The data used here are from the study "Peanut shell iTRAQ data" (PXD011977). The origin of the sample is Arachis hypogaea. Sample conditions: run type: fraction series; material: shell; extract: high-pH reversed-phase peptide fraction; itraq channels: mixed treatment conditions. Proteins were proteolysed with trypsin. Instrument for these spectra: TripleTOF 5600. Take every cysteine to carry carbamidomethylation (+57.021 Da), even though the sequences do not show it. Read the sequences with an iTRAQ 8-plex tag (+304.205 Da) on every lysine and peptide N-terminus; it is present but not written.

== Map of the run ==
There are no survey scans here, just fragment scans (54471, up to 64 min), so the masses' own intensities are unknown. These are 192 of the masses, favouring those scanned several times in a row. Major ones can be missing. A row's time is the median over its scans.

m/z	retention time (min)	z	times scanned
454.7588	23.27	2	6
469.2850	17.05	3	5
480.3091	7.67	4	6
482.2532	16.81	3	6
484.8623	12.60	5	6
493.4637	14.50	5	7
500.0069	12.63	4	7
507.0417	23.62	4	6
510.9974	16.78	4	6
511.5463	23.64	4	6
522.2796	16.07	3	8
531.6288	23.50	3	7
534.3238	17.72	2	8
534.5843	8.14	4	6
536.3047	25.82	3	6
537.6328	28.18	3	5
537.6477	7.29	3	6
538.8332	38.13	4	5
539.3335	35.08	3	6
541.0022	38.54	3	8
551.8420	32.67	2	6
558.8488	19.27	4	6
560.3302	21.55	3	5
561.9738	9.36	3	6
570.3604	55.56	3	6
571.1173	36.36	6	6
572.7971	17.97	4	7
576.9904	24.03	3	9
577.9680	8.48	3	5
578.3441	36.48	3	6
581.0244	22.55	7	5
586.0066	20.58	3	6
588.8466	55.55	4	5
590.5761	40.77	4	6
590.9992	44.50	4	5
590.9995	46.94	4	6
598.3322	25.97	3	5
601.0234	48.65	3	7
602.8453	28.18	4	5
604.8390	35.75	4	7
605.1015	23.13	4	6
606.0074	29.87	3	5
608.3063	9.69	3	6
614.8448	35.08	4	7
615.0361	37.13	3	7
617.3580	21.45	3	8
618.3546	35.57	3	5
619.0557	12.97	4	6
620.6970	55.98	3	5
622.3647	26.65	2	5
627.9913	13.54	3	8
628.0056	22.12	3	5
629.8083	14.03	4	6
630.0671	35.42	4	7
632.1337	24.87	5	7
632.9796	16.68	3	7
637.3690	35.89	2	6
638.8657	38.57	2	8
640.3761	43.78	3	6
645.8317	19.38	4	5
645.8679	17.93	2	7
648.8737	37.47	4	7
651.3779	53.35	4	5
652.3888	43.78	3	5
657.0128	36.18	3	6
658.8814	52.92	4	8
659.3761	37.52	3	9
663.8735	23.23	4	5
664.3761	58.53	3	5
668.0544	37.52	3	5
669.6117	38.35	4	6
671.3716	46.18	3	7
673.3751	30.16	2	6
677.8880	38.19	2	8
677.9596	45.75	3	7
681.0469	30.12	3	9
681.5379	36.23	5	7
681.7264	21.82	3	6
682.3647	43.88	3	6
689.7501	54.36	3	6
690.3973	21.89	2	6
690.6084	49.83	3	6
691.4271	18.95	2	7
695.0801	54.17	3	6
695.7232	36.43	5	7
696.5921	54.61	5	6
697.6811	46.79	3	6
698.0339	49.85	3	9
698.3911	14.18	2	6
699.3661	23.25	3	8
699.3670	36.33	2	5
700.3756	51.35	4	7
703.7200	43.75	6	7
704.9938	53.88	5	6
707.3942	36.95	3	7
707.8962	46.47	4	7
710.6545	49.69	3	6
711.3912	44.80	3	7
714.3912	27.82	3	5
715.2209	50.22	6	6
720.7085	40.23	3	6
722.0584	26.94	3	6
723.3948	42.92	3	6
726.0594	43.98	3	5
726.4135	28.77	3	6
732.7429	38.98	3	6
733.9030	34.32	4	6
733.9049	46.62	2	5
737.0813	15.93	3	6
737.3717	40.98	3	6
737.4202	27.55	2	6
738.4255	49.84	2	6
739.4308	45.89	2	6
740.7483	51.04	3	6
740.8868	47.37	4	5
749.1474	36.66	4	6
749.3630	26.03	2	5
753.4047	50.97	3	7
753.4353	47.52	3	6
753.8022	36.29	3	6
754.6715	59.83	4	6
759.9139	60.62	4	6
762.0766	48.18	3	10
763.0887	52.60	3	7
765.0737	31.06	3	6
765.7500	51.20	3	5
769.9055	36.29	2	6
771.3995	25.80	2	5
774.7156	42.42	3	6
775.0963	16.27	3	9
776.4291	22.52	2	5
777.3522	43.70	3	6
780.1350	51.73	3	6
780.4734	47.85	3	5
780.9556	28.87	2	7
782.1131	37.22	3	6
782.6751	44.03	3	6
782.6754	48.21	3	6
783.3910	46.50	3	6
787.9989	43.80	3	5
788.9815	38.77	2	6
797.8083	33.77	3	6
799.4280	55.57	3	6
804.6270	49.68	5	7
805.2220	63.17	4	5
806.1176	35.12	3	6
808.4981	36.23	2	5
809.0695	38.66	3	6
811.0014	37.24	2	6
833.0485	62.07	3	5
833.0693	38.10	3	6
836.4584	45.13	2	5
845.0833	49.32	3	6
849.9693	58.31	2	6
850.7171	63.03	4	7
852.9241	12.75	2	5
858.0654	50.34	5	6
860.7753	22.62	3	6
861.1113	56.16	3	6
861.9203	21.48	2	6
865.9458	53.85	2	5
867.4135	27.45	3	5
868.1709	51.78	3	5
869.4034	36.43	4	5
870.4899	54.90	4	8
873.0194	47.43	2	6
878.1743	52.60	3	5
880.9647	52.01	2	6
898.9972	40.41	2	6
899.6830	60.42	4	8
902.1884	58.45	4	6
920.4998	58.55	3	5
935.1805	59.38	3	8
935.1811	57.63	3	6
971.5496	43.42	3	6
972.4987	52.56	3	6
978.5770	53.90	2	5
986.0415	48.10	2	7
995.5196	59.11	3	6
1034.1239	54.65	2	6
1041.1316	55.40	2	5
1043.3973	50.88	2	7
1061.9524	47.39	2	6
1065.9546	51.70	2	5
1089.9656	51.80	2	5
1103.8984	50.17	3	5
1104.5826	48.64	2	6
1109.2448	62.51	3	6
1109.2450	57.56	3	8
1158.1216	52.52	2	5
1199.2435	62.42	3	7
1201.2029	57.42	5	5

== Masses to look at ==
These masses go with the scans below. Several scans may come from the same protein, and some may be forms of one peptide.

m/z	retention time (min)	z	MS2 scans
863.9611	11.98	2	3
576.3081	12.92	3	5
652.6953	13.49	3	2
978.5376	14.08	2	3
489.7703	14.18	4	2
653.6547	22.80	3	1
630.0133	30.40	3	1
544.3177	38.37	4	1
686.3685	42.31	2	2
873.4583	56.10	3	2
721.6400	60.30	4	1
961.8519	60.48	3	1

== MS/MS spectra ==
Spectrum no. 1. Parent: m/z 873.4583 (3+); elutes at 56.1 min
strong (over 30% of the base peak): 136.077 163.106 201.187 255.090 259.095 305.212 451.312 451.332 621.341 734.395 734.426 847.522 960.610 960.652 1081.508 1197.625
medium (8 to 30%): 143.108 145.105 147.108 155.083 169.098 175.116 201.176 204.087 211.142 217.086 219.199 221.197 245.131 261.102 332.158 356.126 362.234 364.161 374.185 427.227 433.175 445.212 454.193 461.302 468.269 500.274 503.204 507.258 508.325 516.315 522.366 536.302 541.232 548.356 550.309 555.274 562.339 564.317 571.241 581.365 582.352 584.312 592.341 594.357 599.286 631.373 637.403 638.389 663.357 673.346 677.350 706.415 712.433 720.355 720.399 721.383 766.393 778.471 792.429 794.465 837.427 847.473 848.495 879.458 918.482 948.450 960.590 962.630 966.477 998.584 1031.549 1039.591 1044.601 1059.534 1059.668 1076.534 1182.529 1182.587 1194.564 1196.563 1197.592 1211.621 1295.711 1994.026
What each peak is: y1 at 175.116, y5 at 663.357, y7 at 837.427, y8 at 966.477, y9 at 1081.508, y10 at 1182.529, b1 at 362.234, b3 at 564.317, b4 at 621.341, b5 at 734.426, b6 at 847.522, b7 at 960.590, b8 at 1059.668, y8-H2O at 948.450, Y immonium at 136.077
Call: GAMGILLVYDVTDESSFNNIR [confident, 99%]
From: Ras-related protein (Ahy_A08g039201, A0A445BVK3)

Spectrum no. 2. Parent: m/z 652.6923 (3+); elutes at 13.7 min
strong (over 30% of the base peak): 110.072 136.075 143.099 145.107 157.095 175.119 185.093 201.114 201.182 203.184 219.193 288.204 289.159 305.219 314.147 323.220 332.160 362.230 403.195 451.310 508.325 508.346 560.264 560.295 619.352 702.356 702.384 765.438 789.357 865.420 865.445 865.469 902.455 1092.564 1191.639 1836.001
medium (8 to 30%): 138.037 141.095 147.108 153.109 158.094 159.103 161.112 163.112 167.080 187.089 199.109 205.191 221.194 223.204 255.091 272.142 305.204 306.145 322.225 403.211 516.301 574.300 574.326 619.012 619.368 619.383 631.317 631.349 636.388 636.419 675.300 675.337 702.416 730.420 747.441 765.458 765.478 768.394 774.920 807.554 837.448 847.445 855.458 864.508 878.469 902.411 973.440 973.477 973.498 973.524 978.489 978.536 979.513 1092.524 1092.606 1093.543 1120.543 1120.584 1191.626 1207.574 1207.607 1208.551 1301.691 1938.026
What each peak is: y1 at 451.310, y2 at 508.346, y3 at 636.388, y4 at 765.438, y5 at 864.508, b1 at 362.230, b5 at 702.384, b6 at 865.445, b7 at 978.536, b8 at 1092.564, b9 at 1191.626, y3-NH3 at 619.368, y4-H2O at 747.441, y8-NH3(2+) at 619.352, Y immonium at 136.075
Call: GPN(+0.98)GAYLNVEQGK [probable, 95%]
From: L-ascorbate oxidase (Ahy_A08g037718, A0A445BRK8)

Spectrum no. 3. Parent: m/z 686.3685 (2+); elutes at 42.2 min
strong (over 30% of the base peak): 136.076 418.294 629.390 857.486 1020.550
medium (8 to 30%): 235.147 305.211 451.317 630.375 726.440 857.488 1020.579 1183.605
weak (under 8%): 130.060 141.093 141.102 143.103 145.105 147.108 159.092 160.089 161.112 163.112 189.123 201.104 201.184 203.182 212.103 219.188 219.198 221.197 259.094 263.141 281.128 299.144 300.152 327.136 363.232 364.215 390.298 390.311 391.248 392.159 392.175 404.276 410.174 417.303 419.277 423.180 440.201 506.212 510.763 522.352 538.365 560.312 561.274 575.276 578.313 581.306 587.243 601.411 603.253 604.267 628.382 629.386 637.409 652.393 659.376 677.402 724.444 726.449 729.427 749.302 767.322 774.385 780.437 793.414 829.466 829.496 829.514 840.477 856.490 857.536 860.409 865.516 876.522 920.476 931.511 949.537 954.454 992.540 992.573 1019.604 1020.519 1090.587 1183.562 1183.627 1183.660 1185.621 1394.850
What each peak is: y2 at 189.123, y8 at 954.454, b1 at 418.294, b3 at 629.390, b4 at 726.449, b5 at 857.486, b6 at 1020.550, b7 at 1183.605, a1 at 390.298, internal PN at 212.103, internal YV at 263.141, internal YY at 327.136, Y immonium at 136.076, cleaved tag at 305.211
Call: LPNPMYYVA [probable, 95%]
From: Acid phosphatase (Ahy_B09g098232, A0A444XQR4)

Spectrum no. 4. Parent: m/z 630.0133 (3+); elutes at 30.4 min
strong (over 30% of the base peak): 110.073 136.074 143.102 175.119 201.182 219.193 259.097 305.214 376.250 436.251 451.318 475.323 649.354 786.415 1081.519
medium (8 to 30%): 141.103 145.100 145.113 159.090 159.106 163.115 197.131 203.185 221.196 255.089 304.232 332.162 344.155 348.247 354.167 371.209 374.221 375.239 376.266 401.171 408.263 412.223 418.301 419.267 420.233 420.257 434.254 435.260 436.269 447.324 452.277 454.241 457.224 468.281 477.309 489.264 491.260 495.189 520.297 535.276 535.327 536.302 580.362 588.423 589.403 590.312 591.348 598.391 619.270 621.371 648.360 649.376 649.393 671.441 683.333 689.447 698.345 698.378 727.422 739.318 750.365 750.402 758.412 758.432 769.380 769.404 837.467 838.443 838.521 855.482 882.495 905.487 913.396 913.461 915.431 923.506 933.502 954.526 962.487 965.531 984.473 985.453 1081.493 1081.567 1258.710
What each peak is: y1 at 451.318, y2 at 598.391, y3 at 727.422, b1 at 436.251, b2 at 535.327, b3 at 649.354, b4 at 786.415, b5 at 933.502, y4-NH3(2+) at 420.233, b4-NH3 at 769.404, a1 at 408.263, a3 at 621.371, H immonium at 110.073, cleaved tag at 305.214
Call: MVNHFVEEFK [confident, 99%]
From: Heat shock cognate 70 kDa protein (Ahy_B04g071773, A0A444ZLL1)

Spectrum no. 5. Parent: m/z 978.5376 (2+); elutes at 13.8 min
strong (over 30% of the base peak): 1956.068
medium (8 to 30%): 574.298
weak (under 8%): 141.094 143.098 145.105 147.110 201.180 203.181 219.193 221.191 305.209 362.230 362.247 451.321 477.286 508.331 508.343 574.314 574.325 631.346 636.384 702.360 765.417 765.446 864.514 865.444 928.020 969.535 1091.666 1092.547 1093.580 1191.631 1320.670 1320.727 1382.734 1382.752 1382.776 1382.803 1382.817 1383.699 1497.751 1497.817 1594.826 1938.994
The same neutral mass as scan 2, at another charge and at about the same time. Recurring here: scan 2's b1, b6, b8, b9, y1, y2, y4 and y5.
What each peak is: y1 at 451.321, y2 at 508.343, y4 at 765.446, y5 at 864.514, y10 at 1382.752, y12 at 1594.826, b1 at 362.230, b3 at 574.314, b4 at 631.346, b5 at 702.360, b6 at 865.444, b8 at 1092.547, b9 at 1191.631, b10 at 1320.670, precursor-H2O(2+) at 969.535, precursor at 1956.068
Call: GPN(+0.98)GAYLNVEQGK [probable, 95%]
From: L-ascorbate oxidase (Ahy_A08g037718, A0A445BRK8)

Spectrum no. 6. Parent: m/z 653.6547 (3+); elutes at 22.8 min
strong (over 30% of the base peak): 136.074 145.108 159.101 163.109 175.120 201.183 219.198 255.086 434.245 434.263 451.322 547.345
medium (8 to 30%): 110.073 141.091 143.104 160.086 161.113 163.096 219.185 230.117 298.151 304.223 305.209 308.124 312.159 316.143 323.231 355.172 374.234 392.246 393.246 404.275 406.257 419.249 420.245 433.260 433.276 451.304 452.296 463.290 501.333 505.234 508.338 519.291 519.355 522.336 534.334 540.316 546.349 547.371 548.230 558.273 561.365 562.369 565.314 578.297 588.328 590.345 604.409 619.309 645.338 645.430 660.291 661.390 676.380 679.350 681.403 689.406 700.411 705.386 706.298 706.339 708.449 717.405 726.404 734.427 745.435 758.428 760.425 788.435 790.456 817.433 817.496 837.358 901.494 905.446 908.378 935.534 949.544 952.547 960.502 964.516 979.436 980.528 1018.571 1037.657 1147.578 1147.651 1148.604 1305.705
What each peak is: y1 at 175.120, y4 at 548.230, y6 at 706.298, y8 at 908.378, b1 at 433.276, b2 at 546.349, b3 at 645.430, b6 at 980.528, Y immonium at 136.074
Call: QLVDGYAAMSAEEDR [probable, 90%]
From: Suppressor of forked domain-containing protein (Ahy_B06g081850, A0A444YM63)

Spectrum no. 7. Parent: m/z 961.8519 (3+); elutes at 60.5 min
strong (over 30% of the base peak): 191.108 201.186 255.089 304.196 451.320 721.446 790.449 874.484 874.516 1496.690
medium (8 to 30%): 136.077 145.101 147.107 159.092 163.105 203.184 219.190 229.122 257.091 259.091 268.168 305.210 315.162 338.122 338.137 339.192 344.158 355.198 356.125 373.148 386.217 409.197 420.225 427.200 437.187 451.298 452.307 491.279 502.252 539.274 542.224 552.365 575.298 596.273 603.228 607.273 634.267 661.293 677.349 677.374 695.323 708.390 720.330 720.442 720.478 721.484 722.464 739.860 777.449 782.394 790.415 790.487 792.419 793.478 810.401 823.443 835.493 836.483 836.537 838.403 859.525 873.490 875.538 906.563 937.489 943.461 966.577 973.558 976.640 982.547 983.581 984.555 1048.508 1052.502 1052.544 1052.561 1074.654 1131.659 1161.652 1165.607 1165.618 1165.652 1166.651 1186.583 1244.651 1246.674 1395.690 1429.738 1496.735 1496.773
What each peak is: y1 at 451.320, y3 at 777.449, y4 at 874.484, y5 at 973.558, y7 at 1161.652, b2 at 491.279, b3 at 677.349, b4 at 790.449, b6 at 1052.544, b7 at 1165.618, b9 at 1395.690, b10 at 1496.735, Y immonium at 136.077, W immonium at 159.092
Call: DAWIFDIDDTLLSTVPYYK [confident, 99%]
From: Acid phosphatase (Ahy_B09g098232, A0A444XQR4)

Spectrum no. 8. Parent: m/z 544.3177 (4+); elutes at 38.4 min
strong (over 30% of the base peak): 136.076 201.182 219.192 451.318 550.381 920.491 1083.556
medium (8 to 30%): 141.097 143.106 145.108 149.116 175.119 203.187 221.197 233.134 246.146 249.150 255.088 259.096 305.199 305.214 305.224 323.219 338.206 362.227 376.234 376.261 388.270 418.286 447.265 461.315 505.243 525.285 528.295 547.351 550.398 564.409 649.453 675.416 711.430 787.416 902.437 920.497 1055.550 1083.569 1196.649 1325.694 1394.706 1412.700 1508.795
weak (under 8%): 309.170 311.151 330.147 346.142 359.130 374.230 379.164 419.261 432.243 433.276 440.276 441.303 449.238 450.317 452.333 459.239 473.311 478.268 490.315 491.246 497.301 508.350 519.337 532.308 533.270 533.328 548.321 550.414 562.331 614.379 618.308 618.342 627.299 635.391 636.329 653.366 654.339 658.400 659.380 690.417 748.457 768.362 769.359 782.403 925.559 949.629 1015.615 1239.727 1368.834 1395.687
What each peak is: y1 at 451.318, y2 at 550.381, y3 at 649.453, b1 at 461.315, b3 at 675.416, b3(2+) at 338.206, b5 at 920.491, b6 at 1083.556, b7 at 1196.649, b8 at 1325.694, b9 at 1412.700, b6-H2O(2+) at 533.270, b8-H2O(2+) at 654.339, b9-H2O at 1394.706, b9-NH3 at 1395.687, b10-NH3 at 1508.795, internal VDM at 346.142, Y immonium at 136.076, cleaved tag at 305.214
Call: RVDMNYLESLVVK [confident, 99%]
From: Suppressor of forked domain-containing protein (Ahy_B06g081850, A0A444YM63)

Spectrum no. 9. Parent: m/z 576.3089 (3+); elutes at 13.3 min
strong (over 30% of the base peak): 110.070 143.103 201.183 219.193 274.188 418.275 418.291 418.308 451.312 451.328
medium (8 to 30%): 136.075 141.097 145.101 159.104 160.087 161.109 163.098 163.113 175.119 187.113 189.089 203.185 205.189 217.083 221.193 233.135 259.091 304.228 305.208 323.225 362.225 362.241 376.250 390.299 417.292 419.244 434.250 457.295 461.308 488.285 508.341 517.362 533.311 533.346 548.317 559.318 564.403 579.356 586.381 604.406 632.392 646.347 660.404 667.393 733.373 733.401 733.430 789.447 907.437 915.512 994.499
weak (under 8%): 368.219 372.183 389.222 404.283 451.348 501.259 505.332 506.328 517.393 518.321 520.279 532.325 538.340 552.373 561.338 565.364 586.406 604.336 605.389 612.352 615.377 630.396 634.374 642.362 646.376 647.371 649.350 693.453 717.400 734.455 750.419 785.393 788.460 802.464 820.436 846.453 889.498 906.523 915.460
What each peak is: y1 at 175.119, y2 at 274.188, y3 at 389.222, y4 at 488.285, y5 at 559.318, y6 at 646.347, y7 at 733.373, y9 at 907.437, y10 at 994.499, b1 at 418.291, b2 at 517.362, b3 at 604.406, b4 at 733.430, y3-NH3 at 372.183, b3-H2O at 586.381, b5-H2O at 802.464, b6-H2O at 889.498, a1 at 390.299
Call: LVSESSSSSAVDVR [confident, 99%]
From: Cupin type-2 domain-containing protein (Ahy_A06g027487, A0A445CNY5)

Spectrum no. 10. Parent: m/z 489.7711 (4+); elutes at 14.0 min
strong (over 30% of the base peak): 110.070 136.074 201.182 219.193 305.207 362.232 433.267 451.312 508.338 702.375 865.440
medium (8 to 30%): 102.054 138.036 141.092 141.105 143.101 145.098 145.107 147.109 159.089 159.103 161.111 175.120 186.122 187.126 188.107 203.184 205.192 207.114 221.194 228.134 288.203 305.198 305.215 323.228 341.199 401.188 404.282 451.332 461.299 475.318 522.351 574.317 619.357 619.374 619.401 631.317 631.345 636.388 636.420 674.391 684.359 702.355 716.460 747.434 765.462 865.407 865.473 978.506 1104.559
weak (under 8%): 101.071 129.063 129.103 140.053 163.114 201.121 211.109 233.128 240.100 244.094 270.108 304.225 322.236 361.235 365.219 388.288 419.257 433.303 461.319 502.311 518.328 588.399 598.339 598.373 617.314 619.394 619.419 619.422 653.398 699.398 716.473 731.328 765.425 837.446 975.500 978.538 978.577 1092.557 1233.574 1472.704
The same neutral mass as scan 2, in a different charge state and at about the same time. Recurring here: that scan's b1, b5, b6, b8, y1, y2, y3 and y4.
What each peak is: y1 at 451.312, y2 at 508.338, y3 at 636.388, y4 at 765.425, y6 at 978.538, b1 at 362.232, b3 at 574.317, b4 at 631.345, b5 at 702.375, b6 at 865.440, b7 at 978.506, b8 at 1092.557, y1-H2O at 433.303, y3-NH3 at 619.374, y4-H2O at 747.434, b5-H2O at 684.359, internal N(+0.98)GA at 244.094, internal PN(+0.98)G at 270.108, Q immonium at 101.071, E immonium at 102.054, Y immonium at 136.074
Call: GPN(+0.98)GAYLNVEQGK [confident, 98%]
From: L-ascorbate oxidase (Ahy_A08g037718, A0A445BRK8)

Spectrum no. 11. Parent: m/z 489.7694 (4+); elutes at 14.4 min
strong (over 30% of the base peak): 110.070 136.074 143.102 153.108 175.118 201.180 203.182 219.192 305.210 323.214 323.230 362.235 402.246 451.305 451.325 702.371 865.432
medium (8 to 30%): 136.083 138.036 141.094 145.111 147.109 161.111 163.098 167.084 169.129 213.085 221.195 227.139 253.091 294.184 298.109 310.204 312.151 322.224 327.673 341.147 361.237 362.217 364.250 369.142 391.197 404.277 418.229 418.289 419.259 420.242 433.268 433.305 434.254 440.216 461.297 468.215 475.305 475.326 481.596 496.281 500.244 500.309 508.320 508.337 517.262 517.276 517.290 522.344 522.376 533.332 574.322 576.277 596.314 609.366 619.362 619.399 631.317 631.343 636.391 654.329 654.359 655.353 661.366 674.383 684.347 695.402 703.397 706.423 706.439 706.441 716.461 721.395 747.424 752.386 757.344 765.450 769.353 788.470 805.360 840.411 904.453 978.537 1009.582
The same neutral mass as scan 2, at another charge. Shared peaks include scan 2's b1, b5, b6, b7, y2, y3 and y4.
What each peak is: y1 at 451.325, y2 at 508.337, y3 at 636.391, y4 at 765.450, b1 at 362.235, b3 at 574.322, b4 at 631.343, b5 at 702.371, b6 at 865.432, b7 at 978.537, y3-NH3 at 619.362, y4-H2O at 747.424, y9-H2O(2+) at 654.359, a5 at 674.383, Y immonium at 136.074
Call: GPN(+0.98)GAYLNVEQGK [confident, 98%]
From: L-ascorbate oxidase (Ahy_A08g037718, A0A445BRK8)

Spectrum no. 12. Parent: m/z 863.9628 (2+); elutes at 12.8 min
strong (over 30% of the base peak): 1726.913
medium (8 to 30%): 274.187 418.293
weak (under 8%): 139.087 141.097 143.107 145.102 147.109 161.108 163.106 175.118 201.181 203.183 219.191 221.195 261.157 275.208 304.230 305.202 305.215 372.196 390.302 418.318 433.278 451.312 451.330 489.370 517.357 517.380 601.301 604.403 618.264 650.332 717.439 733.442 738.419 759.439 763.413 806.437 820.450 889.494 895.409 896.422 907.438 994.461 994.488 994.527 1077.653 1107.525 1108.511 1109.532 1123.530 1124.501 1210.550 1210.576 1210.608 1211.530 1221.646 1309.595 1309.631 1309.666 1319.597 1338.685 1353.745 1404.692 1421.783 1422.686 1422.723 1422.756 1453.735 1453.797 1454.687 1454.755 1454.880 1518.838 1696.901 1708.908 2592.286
Same neutral mass as scan 9, in a different charge state. The peaks in common include scan 9's b1, b2, b3, b4, y1, y2, y9 and y10.
What each peak is: y1 at 175.118, y2 at 274.187, y9 at 907.438, y10 at 994.488, y11 at 1123.530, y12 at 1210.550, y13 at 1309.631, b1 at 418.293, b2 at 517.357, b3 at 604.403, b4 at 733.442, b7 at 994.527, b11 at 1338.685, b12 at 1453.735, b6-H2O at 889.494, b10-H2O at 1221.646, a1 at 390.302, a2 at 489.370, precursor at 1726.913, cleaved tag at 305.215
Call: LVSESSSSSAVDVR [confident, 99%]
From: Cupin type-2 domain-containing protein (Ahy_A06g027487, A0A445CNY5)

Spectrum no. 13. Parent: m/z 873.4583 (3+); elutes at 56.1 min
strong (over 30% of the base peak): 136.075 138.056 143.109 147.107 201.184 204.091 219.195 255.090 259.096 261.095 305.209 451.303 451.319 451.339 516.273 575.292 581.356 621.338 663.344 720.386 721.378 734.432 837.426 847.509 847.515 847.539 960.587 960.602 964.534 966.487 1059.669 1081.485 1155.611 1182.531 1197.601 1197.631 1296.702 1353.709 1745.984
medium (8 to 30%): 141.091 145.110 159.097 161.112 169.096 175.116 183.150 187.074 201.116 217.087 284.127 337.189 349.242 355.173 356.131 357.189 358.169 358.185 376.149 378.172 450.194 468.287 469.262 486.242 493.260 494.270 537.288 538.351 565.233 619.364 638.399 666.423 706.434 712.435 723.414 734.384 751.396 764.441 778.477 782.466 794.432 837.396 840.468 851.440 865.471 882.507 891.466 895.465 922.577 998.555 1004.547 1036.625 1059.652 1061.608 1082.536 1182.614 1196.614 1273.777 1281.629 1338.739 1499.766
Same precursor as scan 1 and at about the same time. The peaks in common include scan 1's b6, b7, b8, y1, y5, y7, y9 and y10.
What each peak is: y1 at 175.116, y5 at 663.344, y7 at 837.426, y9 at 1081.485, y10 at 1182.531, y11 at 1281.629, b4 at 621.338, b5 at 734.432, b6 at 847.509, b7 at 960.587, b8 at 1059.652, Y immonium at 136.075
Call: GAMGILLVYDVTDESSFNNIR [confident, 99%]
From: Ras-related protein (Ahy_A08g039201, A0A445BVK3)

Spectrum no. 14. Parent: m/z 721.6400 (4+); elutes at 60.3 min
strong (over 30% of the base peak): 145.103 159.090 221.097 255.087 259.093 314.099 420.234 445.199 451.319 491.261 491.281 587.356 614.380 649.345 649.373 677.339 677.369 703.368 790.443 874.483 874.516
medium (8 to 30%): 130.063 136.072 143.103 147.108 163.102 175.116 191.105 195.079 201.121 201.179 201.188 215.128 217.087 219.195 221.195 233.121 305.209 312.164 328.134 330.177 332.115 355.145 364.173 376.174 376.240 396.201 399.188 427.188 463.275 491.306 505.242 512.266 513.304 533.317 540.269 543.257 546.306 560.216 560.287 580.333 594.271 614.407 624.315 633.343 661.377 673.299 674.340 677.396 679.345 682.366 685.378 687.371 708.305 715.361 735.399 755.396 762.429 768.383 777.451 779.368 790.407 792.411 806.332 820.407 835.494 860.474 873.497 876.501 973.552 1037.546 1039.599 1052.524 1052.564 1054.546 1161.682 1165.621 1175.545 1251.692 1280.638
Same neutral mass as scan 7, in a different charge state and at about the same time. The peaks in common include that scan's b2, b4, b6, b7, y1, y3, y4 and y5.
What each peak is: y1 at 451.319, y2 at 614.380, y3 at 777.451, y4 at 874.483, y5 at 973.552, b1 at 420.234, b2 at 491.281, b3 at 677.369, b4 at 790.443, b6 at 1052.524, b7 at 1165.621, b8 at 1280.638, a2 at 463.275, a3 at 649.373, W immonium at 159.090
Call: DAWIFDIDDTLLSTVPYYK [confident, 99%]
From: Acid phosphatase (Ahy_B09g098232, A0A444XQR4)

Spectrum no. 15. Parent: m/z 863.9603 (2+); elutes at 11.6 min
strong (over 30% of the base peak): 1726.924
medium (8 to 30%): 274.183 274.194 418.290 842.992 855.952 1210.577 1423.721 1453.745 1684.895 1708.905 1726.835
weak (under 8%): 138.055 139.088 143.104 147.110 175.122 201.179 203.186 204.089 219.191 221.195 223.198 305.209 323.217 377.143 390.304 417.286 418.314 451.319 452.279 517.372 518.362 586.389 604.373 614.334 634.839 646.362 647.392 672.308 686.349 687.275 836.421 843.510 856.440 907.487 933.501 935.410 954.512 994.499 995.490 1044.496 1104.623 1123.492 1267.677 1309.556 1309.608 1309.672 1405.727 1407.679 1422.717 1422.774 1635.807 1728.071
Same neutral mass as scan 9, in a different charge state, but 2 min earlier. Shared peaks include that scan's b1, b2, y1, y2, y6 and y10.
What each peak is: y1 at 175.122, y2 at 274.183, y6 at 646.362, y10 at 994.499, y12 at 1210.577, y13 at 1309.608, b1 at 418.290, b2 at 517.372, b6 at 907.487, b12 at 1453.745, b3-H2O at 586.389, a1 at 390.304, precursor at 1726.924
Call: LVSESSSSSAVDVR [confident, 99%]
From: Cupin type-2 domain-containing protein (Ahy_A06g027487, A0A445CNY5)

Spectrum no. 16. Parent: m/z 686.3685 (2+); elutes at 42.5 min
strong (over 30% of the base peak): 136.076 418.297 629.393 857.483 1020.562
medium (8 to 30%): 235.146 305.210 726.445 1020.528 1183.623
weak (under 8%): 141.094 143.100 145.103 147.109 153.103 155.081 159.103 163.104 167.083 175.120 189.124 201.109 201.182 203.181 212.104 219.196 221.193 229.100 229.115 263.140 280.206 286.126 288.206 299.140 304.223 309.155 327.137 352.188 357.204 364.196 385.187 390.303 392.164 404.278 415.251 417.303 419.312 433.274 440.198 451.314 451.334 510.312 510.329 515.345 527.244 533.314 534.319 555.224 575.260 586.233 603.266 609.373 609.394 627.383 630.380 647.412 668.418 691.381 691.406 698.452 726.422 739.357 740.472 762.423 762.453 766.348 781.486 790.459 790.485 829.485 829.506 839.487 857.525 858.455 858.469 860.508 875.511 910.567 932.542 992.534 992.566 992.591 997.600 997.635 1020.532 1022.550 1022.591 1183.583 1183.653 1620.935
The same precursor as scan 3 and at about the same time. The peaks in common include scan 3's b1, b3, b4, b5, b6, b7 and y2.
What each peak is: y2 at 189.124, y3 at 352.188, b1 at 418.297, b2 at 515.345, b3 at 629.393, b4 at 726.445, b5 at 857.483, b6 at 1020.562, b7 at 1183.623, b5-H2O at 839.487, a1 at 390.303, a4 at 698.452, internal PN at 212.104, internal PM at 229.100, internal YV-CO at 235.146, internal YV at 263.140, internal YY-CO at 299.140, internal PNP at 309.155, internal YY at 327.137, internal PMY at 392.164, internal PNPM at 440.198, internal PMYY at 555.224, Y immonium at 136.076
Call: LPNPMYYVA [confident, 99%]
From: Acid phosphatase (Ahy_B09g098232, A0A444XQR4)

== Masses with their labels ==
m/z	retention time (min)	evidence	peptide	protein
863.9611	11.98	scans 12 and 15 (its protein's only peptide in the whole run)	LVSESSSSSAVDVR	Cupin type-2 domain-containing protein (A0A445CNY5) (rests on one peptide)
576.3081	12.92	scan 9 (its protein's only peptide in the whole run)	LVSESSSSSAVDVR	Cupin type-2 domain-containing protein (A0A445CNY5) (rests on one peptide)
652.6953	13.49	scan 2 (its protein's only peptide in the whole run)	GPN(+0.98)GAYLNVEQGK	L-ascorbate oxidase (A0A445BRK8) (rests on one peptide)
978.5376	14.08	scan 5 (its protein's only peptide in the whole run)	GPN(+0.98)GAYLNVEQGK	L-ascorbate oxidase (A0A445BRK8) (rests on one peptide)
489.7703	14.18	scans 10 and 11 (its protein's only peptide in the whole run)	GPN(+0.98)GAYLNVEQGK	L-ascorbate oxidase (A0A445BRK8) (rests on one peptide)
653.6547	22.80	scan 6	QLVDGYAAMSAEEDR	Suppressor of forked domain-containing protein (A0A444YM63)
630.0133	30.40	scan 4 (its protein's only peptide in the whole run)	MVNHFVEEFK	Heat shock cognate 70 kDa protein (A0A444ZLL1) (rests on one peptide)
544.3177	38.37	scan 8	RVDMNYLESLVVK	Suppressor of forked domain-containing protein (A0A444YM63)
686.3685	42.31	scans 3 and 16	LPNPMYYVA	Acid phosphatase (A0A444XQR4)
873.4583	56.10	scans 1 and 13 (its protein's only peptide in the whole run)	GAMGILLVYDVTDESSFNNIR	Ras-related protein (A0A445BVK3) (rests on one peptide)
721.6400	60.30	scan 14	DAWIFDIDDTLLSTVPYYK	Acid phosphatase (A0A444XQR4)
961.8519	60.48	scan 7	DAWIFDIDDTLLSTVPYYK	Acid phosphatase (A0A444XQR4)

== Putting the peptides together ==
- Scans 3, 7, 14 and 16: 2 peptides of Acid phosphatase (Ahy_B09g098232, A0A444XQR4). These scans cover residues 104-122 and 247-255 of its 255 residues.
- Scans 6 and 8: 2 peptides of Suppressor of forked domain-containing protein (Ahy_B06g081850, A0A444YM63). These scans cover residues 135-149 and 657-669 of its 869 residues.